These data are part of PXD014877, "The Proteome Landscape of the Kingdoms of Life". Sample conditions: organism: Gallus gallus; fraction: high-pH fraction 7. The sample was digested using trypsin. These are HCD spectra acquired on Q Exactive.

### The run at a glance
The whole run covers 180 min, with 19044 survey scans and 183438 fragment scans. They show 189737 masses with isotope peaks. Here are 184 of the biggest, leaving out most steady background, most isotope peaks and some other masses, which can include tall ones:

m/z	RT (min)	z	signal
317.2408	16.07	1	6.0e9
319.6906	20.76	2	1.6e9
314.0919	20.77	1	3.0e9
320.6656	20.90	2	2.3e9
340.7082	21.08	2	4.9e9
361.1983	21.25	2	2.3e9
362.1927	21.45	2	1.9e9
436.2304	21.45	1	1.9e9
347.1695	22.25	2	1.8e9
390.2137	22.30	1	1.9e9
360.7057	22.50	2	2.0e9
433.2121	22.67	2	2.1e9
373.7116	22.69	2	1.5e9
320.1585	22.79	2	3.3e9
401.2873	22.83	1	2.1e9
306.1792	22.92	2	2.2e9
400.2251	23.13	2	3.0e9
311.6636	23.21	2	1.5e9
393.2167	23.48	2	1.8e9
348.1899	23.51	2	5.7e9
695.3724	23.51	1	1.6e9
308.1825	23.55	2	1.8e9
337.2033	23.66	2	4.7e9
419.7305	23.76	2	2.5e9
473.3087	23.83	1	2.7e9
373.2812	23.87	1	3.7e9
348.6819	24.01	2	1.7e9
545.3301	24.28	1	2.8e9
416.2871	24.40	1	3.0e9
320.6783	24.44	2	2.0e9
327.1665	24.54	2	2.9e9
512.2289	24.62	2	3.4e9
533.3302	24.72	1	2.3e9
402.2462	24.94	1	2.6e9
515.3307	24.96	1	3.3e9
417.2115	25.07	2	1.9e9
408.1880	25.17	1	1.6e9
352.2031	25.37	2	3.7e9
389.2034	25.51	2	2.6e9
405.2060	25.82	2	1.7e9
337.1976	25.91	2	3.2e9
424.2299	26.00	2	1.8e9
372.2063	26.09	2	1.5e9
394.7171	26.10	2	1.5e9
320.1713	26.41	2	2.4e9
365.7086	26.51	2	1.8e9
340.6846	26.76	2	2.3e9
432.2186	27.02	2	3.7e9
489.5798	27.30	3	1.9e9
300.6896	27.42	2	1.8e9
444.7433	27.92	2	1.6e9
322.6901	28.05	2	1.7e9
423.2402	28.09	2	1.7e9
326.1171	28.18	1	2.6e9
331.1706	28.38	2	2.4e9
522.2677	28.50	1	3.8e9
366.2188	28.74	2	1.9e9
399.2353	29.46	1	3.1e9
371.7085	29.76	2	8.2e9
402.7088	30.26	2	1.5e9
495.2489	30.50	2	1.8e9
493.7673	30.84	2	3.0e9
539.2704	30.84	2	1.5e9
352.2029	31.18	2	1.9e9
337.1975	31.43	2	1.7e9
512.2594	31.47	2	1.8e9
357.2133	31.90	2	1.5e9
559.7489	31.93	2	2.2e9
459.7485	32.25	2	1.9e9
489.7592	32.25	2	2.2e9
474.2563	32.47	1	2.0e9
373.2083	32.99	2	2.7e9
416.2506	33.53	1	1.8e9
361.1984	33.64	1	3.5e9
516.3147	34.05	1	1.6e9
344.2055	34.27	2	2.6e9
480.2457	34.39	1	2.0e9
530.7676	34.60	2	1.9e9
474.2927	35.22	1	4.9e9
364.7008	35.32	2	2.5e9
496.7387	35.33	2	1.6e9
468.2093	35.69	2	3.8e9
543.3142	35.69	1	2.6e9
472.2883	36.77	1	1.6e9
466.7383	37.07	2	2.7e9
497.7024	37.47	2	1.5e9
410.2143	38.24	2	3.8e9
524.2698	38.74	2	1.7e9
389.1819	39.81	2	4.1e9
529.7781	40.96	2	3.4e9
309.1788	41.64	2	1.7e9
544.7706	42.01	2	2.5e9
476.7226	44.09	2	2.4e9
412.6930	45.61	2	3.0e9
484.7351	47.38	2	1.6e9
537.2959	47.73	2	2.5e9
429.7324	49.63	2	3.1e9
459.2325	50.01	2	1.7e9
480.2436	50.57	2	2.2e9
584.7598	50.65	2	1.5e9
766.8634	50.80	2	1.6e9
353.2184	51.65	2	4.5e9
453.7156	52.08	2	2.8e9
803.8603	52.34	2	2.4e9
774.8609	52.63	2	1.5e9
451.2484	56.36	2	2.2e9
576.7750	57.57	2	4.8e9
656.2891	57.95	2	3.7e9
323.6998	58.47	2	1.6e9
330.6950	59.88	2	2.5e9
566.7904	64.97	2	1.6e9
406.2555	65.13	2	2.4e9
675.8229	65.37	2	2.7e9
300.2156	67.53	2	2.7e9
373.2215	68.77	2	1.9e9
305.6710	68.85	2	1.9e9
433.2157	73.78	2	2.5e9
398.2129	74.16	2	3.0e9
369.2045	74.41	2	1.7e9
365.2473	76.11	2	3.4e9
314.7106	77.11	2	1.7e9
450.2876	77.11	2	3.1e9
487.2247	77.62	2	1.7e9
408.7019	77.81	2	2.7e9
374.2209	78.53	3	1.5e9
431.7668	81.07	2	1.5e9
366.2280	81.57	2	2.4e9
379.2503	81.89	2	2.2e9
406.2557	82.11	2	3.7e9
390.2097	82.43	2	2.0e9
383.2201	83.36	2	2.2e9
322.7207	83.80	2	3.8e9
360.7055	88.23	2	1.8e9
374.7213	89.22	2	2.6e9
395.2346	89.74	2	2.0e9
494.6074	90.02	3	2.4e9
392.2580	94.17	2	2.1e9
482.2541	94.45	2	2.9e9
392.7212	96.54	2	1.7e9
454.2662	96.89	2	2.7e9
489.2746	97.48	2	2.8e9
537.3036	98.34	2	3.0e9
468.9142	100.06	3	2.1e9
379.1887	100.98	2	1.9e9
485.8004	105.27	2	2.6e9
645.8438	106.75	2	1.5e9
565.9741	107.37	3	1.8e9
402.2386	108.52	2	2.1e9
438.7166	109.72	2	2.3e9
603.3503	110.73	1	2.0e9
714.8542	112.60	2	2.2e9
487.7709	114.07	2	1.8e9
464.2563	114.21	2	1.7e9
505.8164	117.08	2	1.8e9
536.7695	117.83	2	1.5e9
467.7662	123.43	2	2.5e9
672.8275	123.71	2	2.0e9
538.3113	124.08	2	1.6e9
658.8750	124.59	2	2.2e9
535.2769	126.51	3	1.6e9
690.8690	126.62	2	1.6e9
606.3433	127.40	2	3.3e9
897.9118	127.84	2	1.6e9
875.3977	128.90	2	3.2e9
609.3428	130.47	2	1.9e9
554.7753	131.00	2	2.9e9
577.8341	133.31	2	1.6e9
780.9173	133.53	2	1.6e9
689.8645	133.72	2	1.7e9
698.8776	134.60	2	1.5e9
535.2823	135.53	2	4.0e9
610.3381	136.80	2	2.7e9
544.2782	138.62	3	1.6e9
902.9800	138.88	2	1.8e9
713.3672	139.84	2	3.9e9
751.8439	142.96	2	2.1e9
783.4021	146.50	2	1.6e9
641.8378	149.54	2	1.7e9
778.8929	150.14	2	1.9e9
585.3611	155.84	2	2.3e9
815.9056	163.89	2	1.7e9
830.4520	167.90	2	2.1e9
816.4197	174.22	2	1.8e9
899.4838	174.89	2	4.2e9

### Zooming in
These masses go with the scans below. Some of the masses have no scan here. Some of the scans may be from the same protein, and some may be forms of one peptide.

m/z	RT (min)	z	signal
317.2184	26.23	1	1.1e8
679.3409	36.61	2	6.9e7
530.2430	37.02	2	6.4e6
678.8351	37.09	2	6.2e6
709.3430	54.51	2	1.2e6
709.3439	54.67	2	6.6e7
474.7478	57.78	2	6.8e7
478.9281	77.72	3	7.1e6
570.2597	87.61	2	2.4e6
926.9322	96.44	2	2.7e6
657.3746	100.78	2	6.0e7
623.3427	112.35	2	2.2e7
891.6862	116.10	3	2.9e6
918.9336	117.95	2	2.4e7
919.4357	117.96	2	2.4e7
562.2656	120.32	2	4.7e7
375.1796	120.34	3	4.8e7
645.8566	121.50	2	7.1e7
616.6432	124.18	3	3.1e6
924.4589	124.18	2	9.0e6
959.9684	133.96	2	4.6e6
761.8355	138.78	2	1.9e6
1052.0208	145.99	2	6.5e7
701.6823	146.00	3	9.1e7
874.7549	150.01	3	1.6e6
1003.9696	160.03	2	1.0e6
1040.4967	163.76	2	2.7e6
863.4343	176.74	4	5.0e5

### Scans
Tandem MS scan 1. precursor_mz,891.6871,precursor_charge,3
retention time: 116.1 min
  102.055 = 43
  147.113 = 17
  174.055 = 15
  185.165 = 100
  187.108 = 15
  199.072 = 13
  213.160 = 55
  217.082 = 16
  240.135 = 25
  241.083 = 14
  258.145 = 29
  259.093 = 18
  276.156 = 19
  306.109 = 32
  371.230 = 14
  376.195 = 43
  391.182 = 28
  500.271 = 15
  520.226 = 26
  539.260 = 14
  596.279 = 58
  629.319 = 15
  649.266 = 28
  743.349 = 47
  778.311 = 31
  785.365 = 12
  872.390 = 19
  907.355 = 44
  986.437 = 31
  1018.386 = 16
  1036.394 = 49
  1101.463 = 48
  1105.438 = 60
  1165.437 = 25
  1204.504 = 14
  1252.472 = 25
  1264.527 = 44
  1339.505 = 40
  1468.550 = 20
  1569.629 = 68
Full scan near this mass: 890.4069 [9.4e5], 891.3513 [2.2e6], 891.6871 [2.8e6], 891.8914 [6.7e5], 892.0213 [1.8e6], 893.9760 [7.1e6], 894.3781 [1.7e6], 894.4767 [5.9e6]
Annotation:
102.055,imm E
147.113,y1
187.108,b2
199.072,internal ES-H2O
217.082,internal ES
240.135,b3-H2O
241.083,internal EE-H2O
258.145,b3
259.093,internal EE
276.156,y2
371.230,b4
391.182,y3
500.271,b5
520.226,y4
629.319,b6
649.266,y5
778.311,y6
907.355,y7
1018.386,y8-H2O
1036.394,y8
1105.438,b10
1165.437,y9
1204.504,b11
1252.472,y10
1339.505,y11
1468.550,y12
Proposed peptide: VSALEEDMDDVESSEEEEEEDEK at M+1
Chance of being right: 0.99

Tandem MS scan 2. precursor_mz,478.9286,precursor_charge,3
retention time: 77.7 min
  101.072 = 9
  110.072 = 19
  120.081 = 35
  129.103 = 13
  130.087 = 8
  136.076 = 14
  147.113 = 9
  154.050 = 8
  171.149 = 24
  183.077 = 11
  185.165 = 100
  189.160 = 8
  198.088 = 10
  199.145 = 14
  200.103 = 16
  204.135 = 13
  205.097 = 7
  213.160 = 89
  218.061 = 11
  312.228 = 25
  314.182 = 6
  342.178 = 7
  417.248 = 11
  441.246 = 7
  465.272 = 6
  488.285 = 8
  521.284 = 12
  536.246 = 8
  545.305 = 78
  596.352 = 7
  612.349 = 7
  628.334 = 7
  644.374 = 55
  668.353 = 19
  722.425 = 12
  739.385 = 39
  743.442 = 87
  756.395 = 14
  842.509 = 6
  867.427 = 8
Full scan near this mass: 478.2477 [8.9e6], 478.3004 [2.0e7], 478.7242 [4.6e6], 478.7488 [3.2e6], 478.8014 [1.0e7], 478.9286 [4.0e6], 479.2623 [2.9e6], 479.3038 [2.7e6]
Annotation:
110.072,imm H
536.246,b5-H2O
612.349,y5
Proposed peptide: HDSITVAVHK[Carbamidomethyl]LAS
Chance of being right: 0.25
Alternatives: HDSITVAVH[Carbamidomethyl]KLAS (0.10)

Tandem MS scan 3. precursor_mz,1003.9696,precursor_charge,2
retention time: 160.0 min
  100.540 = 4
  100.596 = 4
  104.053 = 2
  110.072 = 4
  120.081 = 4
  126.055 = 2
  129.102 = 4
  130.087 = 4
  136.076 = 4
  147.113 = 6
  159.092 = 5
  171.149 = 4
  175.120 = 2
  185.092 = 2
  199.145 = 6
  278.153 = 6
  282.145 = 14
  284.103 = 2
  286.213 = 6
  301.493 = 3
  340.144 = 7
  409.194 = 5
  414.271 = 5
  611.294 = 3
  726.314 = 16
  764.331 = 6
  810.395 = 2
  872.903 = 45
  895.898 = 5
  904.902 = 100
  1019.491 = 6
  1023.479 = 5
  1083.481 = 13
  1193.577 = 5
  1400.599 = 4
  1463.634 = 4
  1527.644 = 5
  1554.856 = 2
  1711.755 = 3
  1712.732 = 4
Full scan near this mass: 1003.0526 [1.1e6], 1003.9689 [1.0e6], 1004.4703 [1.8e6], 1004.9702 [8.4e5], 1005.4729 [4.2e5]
Annotation:
104.053,imm M
129.102,y1-H2O
130.087,y1-NH3
147.113,y1
171.149,a2
185.092,internal PS
199.145,b2
278.153,y2
282.145,internal PPS
409.194,y3
764.331,y13 2+
872.903,y16-CH4SO 2+
895.898,y16-H2O 2+
904.902,y16 2+
1019.491,y9-CH4SO
1083.481,y9
1527.644,y13
1711.755,y15
Proposed peptide: VVPPSPMTDPTM[Oxidation]LTDMMK
Chance of being right: 0.90

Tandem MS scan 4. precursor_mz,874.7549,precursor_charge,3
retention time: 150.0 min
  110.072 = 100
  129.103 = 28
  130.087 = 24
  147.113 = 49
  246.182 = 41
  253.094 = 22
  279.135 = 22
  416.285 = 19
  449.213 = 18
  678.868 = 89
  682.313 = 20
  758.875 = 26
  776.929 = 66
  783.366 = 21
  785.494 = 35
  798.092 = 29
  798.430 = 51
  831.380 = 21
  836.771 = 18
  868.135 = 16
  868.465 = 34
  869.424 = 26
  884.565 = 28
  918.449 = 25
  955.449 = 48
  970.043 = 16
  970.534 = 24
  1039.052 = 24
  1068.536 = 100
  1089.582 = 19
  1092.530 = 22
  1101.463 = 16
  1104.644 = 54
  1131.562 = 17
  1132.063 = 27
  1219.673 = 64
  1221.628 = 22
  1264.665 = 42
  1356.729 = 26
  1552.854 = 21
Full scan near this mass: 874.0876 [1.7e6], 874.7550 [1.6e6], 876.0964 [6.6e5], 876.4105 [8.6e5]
Annotation:
129.103,y1-H2O
130.087,y1-NH3
147.113,y1
831.380,b8
1092.530,y10
Proposed peptide: LTSDPTDTPVVC[Carbamidomethyl]LESDSGNIMIQK at M+2
Chance of being right: 0.45

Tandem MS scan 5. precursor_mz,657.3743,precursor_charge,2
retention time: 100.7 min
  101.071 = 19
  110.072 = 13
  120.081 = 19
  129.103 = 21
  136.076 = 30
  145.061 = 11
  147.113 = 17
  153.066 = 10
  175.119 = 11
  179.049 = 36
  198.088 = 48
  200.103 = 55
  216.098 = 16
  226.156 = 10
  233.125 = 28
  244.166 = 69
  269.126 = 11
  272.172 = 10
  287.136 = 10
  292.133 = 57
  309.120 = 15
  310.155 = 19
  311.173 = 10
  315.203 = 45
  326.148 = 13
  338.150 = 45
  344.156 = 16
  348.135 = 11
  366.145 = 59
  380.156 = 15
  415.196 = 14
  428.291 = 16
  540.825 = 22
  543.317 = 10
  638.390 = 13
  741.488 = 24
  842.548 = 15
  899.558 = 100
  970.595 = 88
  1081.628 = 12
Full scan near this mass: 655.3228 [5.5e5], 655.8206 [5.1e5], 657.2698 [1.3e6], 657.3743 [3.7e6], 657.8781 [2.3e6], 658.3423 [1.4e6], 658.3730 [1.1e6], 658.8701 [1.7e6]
Annotation:
101.071,imm Q
129.103,y1-H2O
145.061,b2
147.113,y1
198.088,b3-H2O
200.103,internal AQ
216.098,b3
226.156,y2-H2O
244.166,y2
269.126,internal SAQ-H2O
287.136,internal SAQ
315.203,y3
326.148,b4-H2O
344.156,b4
415.196,b5
428.291,y4
540.825,y11-H2O 2+
741.488,y7
899.558,y9
970.595,y10
1081.628,y11-NH3
Proposed peptide: GSAQAGTSLLLAPK
Chance of being right: 0.99

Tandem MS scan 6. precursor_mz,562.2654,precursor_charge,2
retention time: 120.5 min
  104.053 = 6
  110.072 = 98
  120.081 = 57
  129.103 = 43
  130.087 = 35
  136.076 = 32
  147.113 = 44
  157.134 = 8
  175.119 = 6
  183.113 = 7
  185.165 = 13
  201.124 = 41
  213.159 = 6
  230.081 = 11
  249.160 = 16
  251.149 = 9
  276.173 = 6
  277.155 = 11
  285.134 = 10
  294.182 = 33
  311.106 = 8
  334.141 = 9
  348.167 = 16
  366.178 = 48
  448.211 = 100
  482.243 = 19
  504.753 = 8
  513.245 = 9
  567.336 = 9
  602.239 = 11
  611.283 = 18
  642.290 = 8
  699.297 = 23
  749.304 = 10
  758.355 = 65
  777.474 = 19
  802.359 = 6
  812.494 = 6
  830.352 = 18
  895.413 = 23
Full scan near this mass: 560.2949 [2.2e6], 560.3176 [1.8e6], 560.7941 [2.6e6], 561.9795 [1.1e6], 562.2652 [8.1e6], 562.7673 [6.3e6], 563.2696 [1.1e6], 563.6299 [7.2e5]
Annotation:
104.053,imm M
110.072,imm H
120.081,imm F
129.103,y1-H2O
130.087,y1-NH3
147.113,y1
201.124,a2
251.149,internal LH
276.173,y2-H2O
277.155,y2-NH3
285.134,internal HF
294.182,y2
334.141,internal FEG
348.167,b3-H2O
366.178,b3
448.211,y7 2+
482.243,y4
504.753,y8 2+
513.245,b4
611.283,y5
642.290,b5
758.355,y6
802.359,a7
830.352,b7
895.413,y7
Proposed peptide: DLHFEGMFK
Chance of being right: 0.99

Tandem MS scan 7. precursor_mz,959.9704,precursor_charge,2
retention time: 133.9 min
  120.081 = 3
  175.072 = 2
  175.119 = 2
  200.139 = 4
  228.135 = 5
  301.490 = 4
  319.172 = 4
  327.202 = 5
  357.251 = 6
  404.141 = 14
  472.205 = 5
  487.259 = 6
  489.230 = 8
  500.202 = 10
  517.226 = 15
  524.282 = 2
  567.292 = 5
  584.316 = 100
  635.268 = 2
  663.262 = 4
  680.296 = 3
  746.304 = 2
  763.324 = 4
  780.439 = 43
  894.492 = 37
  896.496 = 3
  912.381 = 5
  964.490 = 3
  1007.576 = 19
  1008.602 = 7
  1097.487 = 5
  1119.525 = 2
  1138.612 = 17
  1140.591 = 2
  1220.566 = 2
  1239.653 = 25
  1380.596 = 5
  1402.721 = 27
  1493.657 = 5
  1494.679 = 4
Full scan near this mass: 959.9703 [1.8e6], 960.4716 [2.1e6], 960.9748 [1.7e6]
Annotation:
175.119,y1
327.202,b4
1119.525,y10
1220.566,y11
1380.596,y12
Proposed peptide: AVVGVLC[Carbamidomethyl]TDSQGLNLGC[Carbamidomethyl]R
Chance of being right: 0.80

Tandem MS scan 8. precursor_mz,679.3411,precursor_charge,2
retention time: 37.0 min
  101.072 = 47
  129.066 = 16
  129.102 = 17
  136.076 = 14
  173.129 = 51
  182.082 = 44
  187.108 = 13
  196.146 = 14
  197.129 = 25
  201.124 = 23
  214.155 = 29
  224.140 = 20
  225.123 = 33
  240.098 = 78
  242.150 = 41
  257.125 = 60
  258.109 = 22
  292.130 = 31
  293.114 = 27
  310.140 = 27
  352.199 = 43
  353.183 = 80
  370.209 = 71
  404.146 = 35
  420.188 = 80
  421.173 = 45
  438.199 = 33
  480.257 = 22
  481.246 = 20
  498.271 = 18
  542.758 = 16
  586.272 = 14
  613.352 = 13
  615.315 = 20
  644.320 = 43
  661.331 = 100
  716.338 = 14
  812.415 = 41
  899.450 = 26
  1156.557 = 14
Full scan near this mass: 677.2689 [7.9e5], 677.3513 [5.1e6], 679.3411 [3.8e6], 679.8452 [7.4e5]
Annotation:
101.072,imm Q
129.102,y1-H2O
173.129,a2
201.124,b2
644.320,y6
812.415,y8
899.450,y9
1156.557,y11
Proposed peptide: TVEQSPAPSSPEK at M+1
Chance of being right: 0.75

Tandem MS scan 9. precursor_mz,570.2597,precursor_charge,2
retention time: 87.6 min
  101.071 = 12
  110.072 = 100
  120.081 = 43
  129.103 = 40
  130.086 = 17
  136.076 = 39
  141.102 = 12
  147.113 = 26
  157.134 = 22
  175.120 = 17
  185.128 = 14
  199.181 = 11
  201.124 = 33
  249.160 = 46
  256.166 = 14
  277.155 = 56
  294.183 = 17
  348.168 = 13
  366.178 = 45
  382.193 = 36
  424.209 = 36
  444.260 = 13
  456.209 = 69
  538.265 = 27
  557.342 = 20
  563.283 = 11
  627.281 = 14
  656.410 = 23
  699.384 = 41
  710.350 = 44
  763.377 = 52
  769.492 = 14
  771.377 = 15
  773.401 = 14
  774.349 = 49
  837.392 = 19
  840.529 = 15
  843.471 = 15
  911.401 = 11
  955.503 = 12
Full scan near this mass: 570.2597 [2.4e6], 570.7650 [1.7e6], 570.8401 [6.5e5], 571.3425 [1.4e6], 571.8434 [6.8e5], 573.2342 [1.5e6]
Relative to scan 6, the neutral mass is about 15.99 Da heavier. Recurring here: scan 6's b3, y1 and y2. Moved by the same mass, divided by the ion's charge: that scan's y5 to 627.281, y6 to 774.349, y7 to 911.401, y7 2+ to 456.209.
Annotation:
110.072,imm H
120.081,imm F
129.103,y1-H2O
130.086,y1-NH3
147.113,y1
201.124,a2
277.155,y2-NH3
294.183,y2
348.168,b3-H2O
366.178,b3
424.209,y7-CH4SO 2+
456.209,y7 2+
538.265,parent-CH4SO 2+
563.283,y5-CH4SO
627.281,y5
710.350,y6-CH4SO
774.349,y6
911.401,y7
Proposed peptide: DLHFEGM[Oxidation]FK
Chance of being right: 0.90

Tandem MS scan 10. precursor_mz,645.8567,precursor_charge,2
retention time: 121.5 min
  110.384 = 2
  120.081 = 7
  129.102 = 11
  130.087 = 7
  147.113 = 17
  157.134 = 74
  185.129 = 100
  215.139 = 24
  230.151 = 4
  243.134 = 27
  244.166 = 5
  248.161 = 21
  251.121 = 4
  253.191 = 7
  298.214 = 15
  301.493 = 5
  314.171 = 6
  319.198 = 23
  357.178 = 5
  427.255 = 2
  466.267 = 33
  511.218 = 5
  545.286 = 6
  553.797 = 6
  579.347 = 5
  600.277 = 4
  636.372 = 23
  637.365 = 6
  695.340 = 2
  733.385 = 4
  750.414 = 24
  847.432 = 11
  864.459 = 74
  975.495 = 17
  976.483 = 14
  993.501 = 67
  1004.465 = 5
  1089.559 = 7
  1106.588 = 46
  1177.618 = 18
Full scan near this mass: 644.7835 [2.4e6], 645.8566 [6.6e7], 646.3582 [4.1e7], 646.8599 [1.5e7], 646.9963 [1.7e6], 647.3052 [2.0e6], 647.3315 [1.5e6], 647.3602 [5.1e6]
Annotation:
120.081,imm F
129.102,y1-H2O
130.087,y1-NH3
147.113,y1
157.134,a2
185.129,b2
215.139,internal LE-CO
230.151,y2-H2O
243.134,internal LE
248.161,y2
298.214,b3
314.171,internal ALE
319.198,y3
357.178,internal LEN
427.255,b4
466.267,y4
545.286,y10-NH3 2+
553.797,y10 2+
579.347,y5
636.372,y6
695.340,b7-NH3
733.385,y7-NH3
750.414,y7
847.432,y8-NH3
864.459,y8
975.495,y9-H2O
976.483,y9-NH3
993.501,y9
1089.559,y10-NH3
1106.588,y10
1177.618,y11
Proposed peptide: LALENNGLFATK
Chance of being right: 0.99

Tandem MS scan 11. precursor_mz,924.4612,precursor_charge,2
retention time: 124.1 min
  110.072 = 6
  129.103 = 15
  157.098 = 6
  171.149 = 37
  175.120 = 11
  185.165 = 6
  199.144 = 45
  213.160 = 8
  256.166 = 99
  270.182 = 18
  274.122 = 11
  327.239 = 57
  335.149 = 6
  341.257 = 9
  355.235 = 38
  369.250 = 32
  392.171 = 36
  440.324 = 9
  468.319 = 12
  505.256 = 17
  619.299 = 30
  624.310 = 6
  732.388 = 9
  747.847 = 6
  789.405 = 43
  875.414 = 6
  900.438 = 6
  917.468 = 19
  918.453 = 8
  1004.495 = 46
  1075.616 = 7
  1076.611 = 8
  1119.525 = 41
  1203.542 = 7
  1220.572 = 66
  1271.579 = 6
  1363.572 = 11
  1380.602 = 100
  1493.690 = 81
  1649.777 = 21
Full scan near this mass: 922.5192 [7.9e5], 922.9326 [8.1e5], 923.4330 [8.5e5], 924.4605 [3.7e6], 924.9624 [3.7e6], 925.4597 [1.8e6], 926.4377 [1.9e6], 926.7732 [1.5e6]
Annotation:
129.103,internal VG-CO
157.098,internal VG
171.149,a2
175.120,y1
185.165,internal VL-CO
199.144,b2
213.160,internal VL
256.166,b3
270.182,internal GVL
274.122,internal LC[Carbamidomethyl]
327.239,a4
335.149,y2
355.235,b4
369.250,internal VGVL
392.171,y3
440.324,a5
468.319,b5
505.256,y4
619.299,y5
732.388,y6
789.405,y7
900.438,y8-NH3
917.468,y8
1004.495,y9
1119.525,y10
1203.542,y11-NH3
1220.572,y11
1363.572,y12-NH3
1380.602,y12
1493.690,y13
1649.777,y15
Proposed peptide: VVGVLC[Carbamidomethyl]TDSQGLNLGC[Carbamidomethyl]R
Chance of being right: 0.99

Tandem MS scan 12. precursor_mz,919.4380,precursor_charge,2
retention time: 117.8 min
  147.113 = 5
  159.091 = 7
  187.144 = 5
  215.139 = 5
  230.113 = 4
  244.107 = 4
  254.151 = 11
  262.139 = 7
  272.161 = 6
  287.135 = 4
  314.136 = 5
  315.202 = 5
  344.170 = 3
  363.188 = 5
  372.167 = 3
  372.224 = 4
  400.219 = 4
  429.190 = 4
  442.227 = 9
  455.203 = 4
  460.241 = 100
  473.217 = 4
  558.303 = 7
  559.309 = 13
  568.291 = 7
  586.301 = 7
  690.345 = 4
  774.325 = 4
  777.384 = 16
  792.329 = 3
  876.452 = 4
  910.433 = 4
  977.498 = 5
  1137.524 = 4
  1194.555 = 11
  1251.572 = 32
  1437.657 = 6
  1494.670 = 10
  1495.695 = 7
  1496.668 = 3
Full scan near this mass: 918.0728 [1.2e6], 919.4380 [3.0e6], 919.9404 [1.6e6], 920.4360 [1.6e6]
Annotation:
147.113,y1
159.091,imm W
187.144,a2
215.139,b2
230.113,internal TGA
244.107,internal GW
254.151,b3-H2O
262.139,y2
272.161,b3
287.135,internal TGAG
314.136,internal PTD
363.188,y3
372.167,internal GAGW
372.224,a5
400.219,b5
442.227,y4-H2O
460.241,y4
558.303,a6
559.309,y5
568.291,b6-H2O
586.301,b6
690.345,y6
777.384,y7
876.452,y8
910.433,parent-NH3 2+
977.498,y9
1137.524,y10
1194.555,y11
1251.572,y12
1437.657,y13
1494.670,y14
Proposed peptide: LTGAGWGGC[Carbamidomethyl]TVSMVPTDK at M+1
Chance of being right: 0.99

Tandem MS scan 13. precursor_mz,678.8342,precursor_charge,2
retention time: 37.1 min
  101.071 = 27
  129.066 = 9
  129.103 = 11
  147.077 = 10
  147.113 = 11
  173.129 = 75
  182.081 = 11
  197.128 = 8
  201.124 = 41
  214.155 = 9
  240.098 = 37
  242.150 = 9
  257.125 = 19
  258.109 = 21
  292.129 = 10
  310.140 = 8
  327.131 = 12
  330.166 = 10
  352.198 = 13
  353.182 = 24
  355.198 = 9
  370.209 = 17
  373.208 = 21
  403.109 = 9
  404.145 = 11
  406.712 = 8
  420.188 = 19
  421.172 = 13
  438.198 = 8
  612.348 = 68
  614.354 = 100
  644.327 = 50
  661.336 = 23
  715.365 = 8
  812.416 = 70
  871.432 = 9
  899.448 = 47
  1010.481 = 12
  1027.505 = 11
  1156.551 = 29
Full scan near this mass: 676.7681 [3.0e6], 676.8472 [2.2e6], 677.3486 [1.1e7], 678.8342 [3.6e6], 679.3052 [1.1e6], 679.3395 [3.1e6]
Annotation:
101.071,imm Q
129.103,y1-H2O
147.113,y1
173.129,a2
201.124,b2
240.098,internal EQ-H2O
258.109,internal EQ
330.166,b3
353.182,internal SPAP
355.198,y3-H2O
373.208,y3
406.712,y8 2+
644.327,y6
715.365,y7
812.416,y8
899.448,y9
1010.481,y10-NH3
1027.505,y10
1156.551,y11
Proposed peptide: TVEQSPAPSSPEK
Chance of being right: 0.99

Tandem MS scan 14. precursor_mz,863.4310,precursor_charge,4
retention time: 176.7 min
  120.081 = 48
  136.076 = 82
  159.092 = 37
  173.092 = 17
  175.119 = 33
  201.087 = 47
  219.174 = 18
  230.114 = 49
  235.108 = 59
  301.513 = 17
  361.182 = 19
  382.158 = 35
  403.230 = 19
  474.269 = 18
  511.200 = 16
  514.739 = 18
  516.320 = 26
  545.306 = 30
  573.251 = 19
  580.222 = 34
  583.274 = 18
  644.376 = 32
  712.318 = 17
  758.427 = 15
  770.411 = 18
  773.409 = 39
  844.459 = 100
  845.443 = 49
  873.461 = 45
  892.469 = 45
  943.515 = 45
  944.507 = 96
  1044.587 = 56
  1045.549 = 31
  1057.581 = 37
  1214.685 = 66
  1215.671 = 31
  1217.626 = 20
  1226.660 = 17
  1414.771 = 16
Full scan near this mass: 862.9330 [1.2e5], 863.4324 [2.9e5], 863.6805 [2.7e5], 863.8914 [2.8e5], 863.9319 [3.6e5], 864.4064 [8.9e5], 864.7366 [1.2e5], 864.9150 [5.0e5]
Annotation: no assignments
Proposed peptide: none found

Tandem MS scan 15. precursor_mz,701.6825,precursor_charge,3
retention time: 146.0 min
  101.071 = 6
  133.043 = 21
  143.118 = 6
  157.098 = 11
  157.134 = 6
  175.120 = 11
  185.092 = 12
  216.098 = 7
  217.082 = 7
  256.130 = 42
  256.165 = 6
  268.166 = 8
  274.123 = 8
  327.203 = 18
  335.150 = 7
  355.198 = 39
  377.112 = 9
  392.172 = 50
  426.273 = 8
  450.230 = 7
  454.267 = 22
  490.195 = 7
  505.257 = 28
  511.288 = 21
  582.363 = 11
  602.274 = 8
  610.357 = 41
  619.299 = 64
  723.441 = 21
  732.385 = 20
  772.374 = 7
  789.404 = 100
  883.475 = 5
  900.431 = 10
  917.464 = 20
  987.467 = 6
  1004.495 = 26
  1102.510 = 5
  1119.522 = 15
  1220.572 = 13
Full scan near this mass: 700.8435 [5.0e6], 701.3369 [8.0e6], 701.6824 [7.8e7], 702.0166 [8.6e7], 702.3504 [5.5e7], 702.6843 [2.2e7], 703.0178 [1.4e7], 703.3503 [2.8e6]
Compared with scan 11, this peptide measures about 255.12 Da heavier. Recurring here: scan 11's y4, y5, y6, y7, y8, y9, y10 and y11. Moved by the same mass: scan 11's b2 to 454.267 (b5 here), b3 to 511.288 (b6 here), b4 to 610.357 (b7 here), b5 to 723.441 (b8 here).
Annotation:
101.071,imm Q
133.043,imm C(cam)
157.098,a2
175.120,y1
185.092,b2
216.098,internal SQ
217.082,internal TD
256.130,b3
256.165,internal VVG
268.166,internal PAV
274.123,internal LC[Carbamidomethyl]
327.203,a4
335.150,y2
355.198,b4
377.112,internal C[Carbamidomethyl]TD
392.172,y3
426.273,a5
454.267,b5
490.195,internal LC[Carbamidomethyl]TD
505.257,y4
511.288,b6
582.363,a7
602.274,y5-NH3
610.357,b7
619.299,y5
723.441,b8
732.385,y6
772.374,y7-NH3
789.404,y7
883.475,b9
900.431,y8-NH3
917.464,y8
987.467,y9-NH3
1004.495,y9
1119.522,y10
1220.572,y11
Proposed peptide: SPAVVGVLC[Carbamidomethyl]TDSQGLNLGC[Carbamidomethyl]R
Chance of being right: 0.99

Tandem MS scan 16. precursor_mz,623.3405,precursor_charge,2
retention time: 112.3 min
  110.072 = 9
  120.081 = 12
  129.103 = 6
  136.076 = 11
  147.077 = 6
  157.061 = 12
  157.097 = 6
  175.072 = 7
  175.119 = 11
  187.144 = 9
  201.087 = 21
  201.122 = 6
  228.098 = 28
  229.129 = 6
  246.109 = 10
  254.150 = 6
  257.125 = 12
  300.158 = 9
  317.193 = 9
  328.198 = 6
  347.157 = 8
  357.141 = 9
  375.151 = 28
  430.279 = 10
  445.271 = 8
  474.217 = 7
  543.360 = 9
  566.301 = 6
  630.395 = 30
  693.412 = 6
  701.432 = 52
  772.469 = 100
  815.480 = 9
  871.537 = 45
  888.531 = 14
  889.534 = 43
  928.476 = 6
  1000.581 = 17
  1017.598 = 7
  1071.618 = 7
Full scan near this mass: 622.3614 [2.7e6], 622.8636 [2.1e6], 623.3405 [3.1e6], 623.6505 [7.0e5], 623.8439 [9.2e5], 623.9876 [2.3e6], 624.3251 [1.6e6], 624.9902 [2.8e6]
Annotation:
147.077,a2
157.061,b2-H2O
175.072,b2
175.119,y1
201.087,internal AE
201.122,internal SL
228.098,b3-H2O
229.129,y2-NH3
246.109,b3
300.158,internal AEV
317.193,y3
347.157,a4
357.141,b4-H2O
375.151,b4
430.279,y4
474.217,b5
543.360,y5
630.395,y6
701.432,y7
772.469,y8
871.537,y9
1000.581,y10
1071.618,y11
Proposed peptide: SSAEVAASLLAAR
Chance of being right: 0.99

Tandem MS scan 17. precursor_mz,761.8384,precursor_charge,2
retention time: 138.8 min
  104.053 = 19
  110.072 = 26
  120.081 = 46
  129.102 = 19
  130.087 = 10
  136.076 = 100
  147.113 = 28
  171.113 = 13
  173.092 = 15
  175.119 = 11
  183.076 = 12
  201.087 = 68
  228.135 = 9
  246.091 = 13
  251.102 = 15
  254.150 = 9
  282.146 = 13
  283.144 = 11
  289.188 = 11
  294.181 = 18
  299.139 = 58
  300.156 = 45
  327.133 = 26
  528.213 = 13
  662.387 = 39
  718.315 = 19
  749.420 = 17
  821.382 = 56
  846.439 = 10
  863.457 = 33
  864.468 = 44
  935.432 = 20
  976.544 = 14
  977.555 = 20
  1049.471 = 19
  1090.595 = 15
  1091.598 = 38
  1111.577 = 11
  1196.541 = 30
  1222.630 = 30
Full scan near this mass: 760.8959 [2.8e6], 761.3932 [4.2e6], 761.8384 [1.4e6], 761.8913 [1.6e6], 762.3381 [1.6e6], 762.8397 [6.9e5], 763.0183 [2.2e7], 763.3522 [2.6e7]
Annotation:
120.081,imm F
129.102,y1-H2O
130.087,y1-NH3
136.076,imm Y
147.113,y1
294.181,y2
299.139,a2
327.133,b2
528.213,internal PED[Dehydrated]GF
821.382,y7
935.432,y8
1049.471,y9
1196.541,y10
Proposed peptide: YYFNNPED[Dehydrated]GFFK
Chance of being right: 0.65
Alternatives: YYFNNPE[Dehydrated]DGFFK (0.20)

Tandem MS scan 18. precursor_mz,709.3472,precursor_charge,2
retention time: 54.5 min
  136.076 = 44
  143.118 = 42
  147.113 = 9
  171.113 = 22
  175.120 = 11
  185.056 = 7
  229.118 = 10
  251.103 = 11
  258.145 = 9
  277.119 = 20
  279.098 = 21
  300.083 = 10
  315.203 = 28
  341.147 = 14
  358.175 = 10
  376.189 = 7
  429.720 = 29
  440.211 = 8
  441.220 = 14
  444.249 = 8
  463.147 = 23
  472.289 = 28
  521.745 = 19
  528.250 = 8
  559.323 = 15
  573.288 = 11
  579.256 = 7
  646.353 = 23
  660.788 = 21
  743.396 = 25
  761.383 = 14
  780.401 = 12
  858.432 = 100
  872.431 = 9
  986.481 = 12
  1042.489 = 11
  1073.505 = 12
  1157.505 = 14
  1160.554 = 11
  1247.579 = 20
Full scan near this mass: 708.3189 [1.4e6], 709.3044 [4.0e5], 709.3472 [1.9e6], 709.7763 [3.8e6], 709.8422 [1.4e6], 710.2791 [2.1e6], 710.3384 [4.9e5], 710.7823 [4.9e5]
Annotation:
143.118,a2
147.113,y1
171.113,b2
258.145,b3
315.203,y3
444.249,y4
573.288,y5
743.396,y7
872.431,y8
986.481,y9
1073.505,y10
1160.554,y11
1247.579,y12
Proposed peptide: GISSSNEGIEEPAK
Chance of being right: 0.99

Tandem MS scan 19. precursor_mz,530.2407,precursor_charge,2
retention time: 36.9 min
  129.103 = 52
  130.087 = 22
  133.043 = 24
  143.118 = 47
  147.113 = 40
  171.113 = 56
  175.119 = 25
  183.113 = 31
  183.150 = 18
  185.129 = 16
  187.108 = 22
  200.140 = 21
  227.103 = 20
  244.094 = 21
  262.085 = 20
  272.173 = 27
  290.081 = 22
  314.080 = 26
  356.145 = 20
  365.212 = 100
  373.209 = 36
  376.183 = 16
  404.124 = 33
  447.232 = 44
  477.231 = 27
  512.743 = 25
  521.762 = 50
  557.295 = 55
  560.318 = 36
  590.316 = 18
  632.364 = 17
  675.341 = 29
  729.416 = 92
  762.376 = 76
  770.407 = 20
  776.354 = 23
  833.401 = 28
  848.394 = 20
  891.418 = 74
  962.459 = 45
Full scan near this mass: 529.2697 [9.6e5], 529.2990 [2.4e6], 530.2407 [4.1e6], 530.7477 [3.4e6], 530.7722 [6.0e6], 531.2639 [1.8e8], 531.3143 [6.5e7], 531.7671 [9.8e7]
Annotation:
129.103,y1-H2O
130.087,y1-NH3
133.043,a1
147.113,y1
262.085,a2
290.081,b2
373.209,y3
404.124,b3
557.295,y5
770.407,y7
Proposed peptide: C[Carbamidomethyl]ENVPSPEK
Chance of being right: 0.99
Probable co-eluting peptide: QVDQLTNDK [z=2] - y3 376.183, y4 477.231, y5 590.316, y7 833.401

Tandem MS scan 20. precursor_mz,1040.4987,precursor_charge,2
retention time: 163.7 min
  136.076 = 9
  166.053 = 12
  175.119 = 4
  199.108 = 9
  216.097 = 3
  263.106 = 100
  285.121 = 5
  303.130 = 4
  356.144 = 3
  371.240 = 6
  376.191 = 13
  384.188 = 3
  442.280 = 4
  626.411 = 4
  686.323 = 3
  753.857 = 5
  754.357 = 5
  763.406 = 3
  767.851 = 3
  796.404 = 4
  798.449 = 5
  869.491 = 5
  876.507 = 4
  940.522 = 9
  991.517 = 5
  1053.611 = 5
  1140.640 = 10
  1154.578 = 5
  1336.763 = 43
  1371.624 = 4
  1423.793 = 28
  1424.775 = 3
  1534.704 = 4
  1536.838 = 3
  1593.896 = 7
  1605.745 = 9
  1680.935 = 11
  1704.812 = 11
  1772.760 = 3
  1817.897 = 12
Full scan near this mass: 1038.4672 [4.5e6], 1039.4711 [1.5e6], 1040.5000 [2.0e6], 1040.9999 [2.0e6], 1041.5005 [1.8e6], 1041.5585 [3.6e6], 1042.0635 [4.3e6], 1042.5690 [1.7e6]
Annotation:
136.076,imm Y
166.053,y1
199.108,y2-CH4SO
263.106,y2
376.191,y3
686.323,b12 2+
763.406,b7
767.851,b13 2+
876.507,b8
991.517,b9
1154.578,b10
1371.624,b12
1534.704,b13
1605.745,b14
1704.812,b15
1817.897,b16
Proposed peptide: VNLIGEHIDYC[Carbamidomethyl]GYAVLPM[Oxidation]
Chance of being right: 0.99

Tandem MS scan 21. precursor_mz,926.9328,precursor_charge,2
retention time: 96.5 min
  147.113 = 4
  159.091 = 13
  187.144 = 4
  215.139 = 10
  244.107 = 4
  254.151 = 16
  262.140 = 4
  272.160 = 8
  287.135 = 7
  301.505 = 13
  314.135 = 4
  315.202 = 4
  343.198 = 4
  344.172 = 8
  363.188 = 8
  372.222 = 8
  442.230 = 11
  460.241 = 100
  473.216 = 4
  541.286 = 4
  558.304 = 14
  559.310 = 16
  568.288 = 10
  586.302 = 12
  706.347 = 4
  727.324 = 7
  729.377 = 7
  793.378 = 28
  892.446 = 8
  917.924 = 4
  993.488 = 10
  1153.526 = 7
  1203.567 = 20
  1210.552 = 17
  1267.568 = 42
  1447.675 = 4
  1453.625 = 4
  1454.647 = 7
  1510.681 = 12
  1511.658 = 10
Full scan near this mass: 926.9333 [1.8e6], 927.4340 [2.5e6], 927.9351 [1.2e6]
Annotation:
147.113,y1
159.091,imm W
187.144,a2
215.139,b2
244.107,internal GW
254.151,b3-H2O
262.140,y2
272.160,b3
287.135,internal TGAG
314.135,internal PTD
315.202,a4
343.198,b4
363.188,y3
442.230,y4-H2O
460.241,y4
558.304,a6
559.310,y5
568.288,b6-H2O
586.302,b6
706.347,y6
727.324,y13 2+
729.377,y7-CH4SO
793.378,y7
892.446,y8
917.924,parent-H2O 2+
993.488,y9
1153.526,y10
1203.567,y12-CH4SO
1210.552,y11
1267.568,y12
1510.681,y14
Proposed peptide: LTGAGWGGC[Carbamidomethyl]TVSM[Oxidation]VPTDK
Chance of being right: 0.99

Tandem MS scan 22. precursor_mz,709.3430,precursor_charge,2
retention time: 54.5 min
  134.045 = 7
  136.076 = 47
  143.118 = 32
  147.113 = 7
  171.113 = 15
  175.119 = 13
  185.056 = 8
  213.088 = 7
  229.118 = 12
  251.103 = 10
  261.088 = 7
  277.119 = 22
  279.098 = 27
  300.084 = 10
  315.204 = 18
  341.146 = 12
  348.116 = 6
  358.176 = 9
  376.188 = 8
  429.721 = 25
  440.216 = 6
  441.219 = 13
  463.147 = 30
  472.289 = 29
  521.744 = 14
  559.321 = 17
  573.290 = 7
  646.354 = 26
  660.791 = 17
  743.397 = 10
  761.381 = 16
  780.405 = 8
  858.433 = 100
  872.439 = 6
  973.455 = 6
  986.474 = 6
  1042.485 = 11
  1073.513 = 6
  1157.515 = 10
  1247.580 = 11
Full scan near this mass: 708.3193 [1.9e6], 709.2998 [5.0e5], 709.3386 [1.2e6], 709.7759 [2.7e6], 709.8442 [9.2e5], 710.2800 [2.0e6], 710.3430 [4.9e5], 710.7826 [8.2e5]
Same precursor as scan 18 and at about the same time. Shared peaks include that scan's y1, y3, y5, y7, y8, y9, y10 and y12.
Annotation:
143.118,a2
147.113,y1
171.113,b2
315.204,y3
573.290,y5
743.397,y7
872.439,y8
986.474,y9
1073.513,y10
1247.580,y12
Proposed peptide: GISSSNEGIEEPAK
Chance of being right: 0.99

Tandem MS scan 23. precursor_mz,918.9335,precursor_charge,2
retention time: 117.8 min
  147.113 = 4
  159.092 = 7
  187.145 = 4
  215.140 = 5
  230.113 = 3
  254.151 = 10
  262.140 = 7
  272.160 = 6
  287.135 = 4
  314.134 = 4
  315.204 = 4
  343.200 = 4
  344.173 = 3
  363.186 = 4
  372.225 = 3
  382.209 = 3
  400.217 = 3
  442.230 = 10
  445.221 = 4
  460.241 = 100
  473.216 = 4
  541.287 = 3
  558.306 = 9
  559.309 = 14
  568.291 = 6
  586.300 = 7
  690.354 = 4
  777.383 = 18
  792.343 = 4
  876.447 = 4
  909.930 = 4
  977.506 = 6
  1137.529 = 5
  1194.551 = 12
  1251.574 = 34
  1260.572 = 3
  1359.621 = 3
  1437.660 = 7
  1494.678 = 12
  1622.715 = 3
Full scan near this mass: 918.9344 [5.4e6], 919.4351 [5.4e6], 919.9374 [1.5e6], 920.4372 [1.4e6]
Compared with scan 21, the neutral mass is about 16.00 Da lighter. Shared peaks include that scan's b3, b4, b6, y1, y2, y3, y4 and y5. Moved by the same mass: that scan's y6 to 690.354, y7 to 777.383, y8 to 876.447, y9 to 977.506, y10 to 1137.529.
Annotation:
147.113,y1
159.092,imm W
187.145,a2
215.140,b2
230.113,internal TGA
254.151,b3-H2O
262.140,y2
272.160,b3
287.135,internal TGAG
314.134,internal PTD
315.204,a4
343.200,b4
363.186,y3
372.225,a5
382.209,b5-H2O
400.217,b5
442.230,y4-H2O
460.241,y4
558.306,a6
559.309,y5
568.291,b6-H2O
586.300,b6
690.354,y6
777.383,y7
876.447,y8
909.930,parent-H2O 2+
977.506,y9
1137.529,y10
1194.551,y11
1251.574,y12
1260.572,b13-H2O
1359.621,b14-H2O
1437.660,y13
1494.678,y14
1622.715,y16
Proposed peptide: LTGAGWGGC[Carbamidomethyl]TVSMVPTDK
Chance of being right: 0.99

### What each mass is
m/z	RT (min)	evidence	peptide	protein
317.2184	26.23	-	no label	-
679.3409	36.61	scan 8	TVEQSPAPSSPEK at M+1 (uncertain)	CDKN2AIP, if the peptide is right
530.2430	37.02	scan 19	C[Carbamidomethyl]ENVPSPEK	CDKN2AIP
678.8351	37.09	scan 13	TVEQSPAPSSPEK	CDKN2AIP
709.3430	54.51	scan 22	GISSSNEGIEEPAK	CDKN2AIP
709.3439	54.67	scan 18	GISSSNEGIEEPAK	CDKN2AIP
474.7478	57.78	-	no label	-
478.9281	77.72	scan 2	HDSITVAVHK[Carbamidomethyl]LAS (only a guess)	LAMTOR5, if the peptide is right
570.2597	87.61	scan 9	DLHFEGM[Oxidation]FK	EMC3
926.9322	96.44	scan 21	LTGAGWGGC[Carbamidomethyl]TVSM[Oxidation]VPTDK	N-acetylgalactosamine kinase (Q5ZMN7)
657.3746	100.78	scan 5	GSAQAGTSLLLAPK	CDKN2AIP
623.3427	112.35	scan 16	SSAEVAASLLAAR	CDKN2AIP
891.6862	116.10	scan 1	VSALEEDMDDVESSEEEEEEDEK at M+1	PRPF38A
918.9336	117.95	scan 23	LTGAGWGGC[Carbamidomethyl]TVSMVPTDK	N-acetylgalactosamine kinase (Q5ZMN7)
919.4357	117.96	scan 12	LTGAGWGGC[Carbamidomethyl]TVSMVPTDK at M+1	N-acetylgalactosamine kinase (Q5ZMN7)
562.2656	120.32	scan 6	DLHFEGMFK	EMC3
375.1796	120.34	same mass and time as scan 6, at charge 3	DLHFEGMFK	EMC3
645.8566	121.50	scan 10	LALENNGLFATK	N-acetylgalactosamine kinase (Q5ZMN7)
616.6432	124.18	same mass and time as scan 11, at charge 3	VVGVLC[Carbamidomethyl]TDSQGLNLGC[Carbamidomethyl]R	LAMTOR5
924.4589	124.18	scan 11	VVGVLC[Carbamidomethyl]TDSQGLNLGC[Carbamidomethyl]R	LAMTOR5
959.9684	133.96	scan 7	AVVGVLC[Carbamidomethyl]TDSQGLNLGC[Carbamidomethyl]R (uncertain)	LAMTOR5, if the peptide is right
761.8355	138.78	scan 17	YYFNNPED[Dehydrated]GFFK (site uncertain)	EMC3
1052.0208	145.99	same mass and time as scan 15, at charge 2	SPAVVGVLC[Carbamidomethyl]TDSQGLNLGC[Carbamidomethyl]R	LAMTOR5
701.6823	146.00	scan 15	SPAVVGVLC[Carbamidomethyl]TDSQGLNLGC[Carbamidomethyl]R	LAMTOR5
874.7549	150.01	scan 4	LTSDPTDTPVVC[Carbamidomethyl]LESDSGNIMIQK at M+2 (only a guess)	LAMTOR5, if the peptide is right
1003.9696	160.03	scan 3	VVPPSPMTDPTM[Oxidation]LTDMMK	EMC3
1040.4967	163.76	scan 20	VNLIGEHIDYC[Carbamidomethyl]GYAVLPM[Oxidation]	N-acetylgalactosamine kinase (Q5ZMN7)
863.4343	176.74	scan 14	no label	-

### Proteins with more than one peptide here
- Scans 3, 6, 9 and 17: 3 peptides of ER membrane protein complex subunit 3 (EMC3, Q9P0I2, Homo sapiens). These scans cover residues 78-89, 95-112 and 245-253 of its 261 residues.
- Scans 5, 13, 16, 18, 19 and 22: 5 peptides of CDKN2A interacting protein (CDKN2AIP, A0A8V0Y0F7). These scans cover residues 112-125, 200-212, 224-232, 377-390 and 418-430 of its 648 residues. Scan 8 may belong here too.
- Scans 10, 12, 20, 21 and 23: 3 peptides of N-acetylgalactosamine kinase (RCJMB04_1i18, Q5ZMN7). These scans cover residues 44-61, 399-416 and 436-447 of its 458 residues.
- Scans 11 and 15: 2 peptides of Ragulator complex protein LAMTOR5 (LAMTOR5, F1NRX4). These scans cover residues 15-34 of its 91 residues. Scans 2, 4 and 7 may belong here too.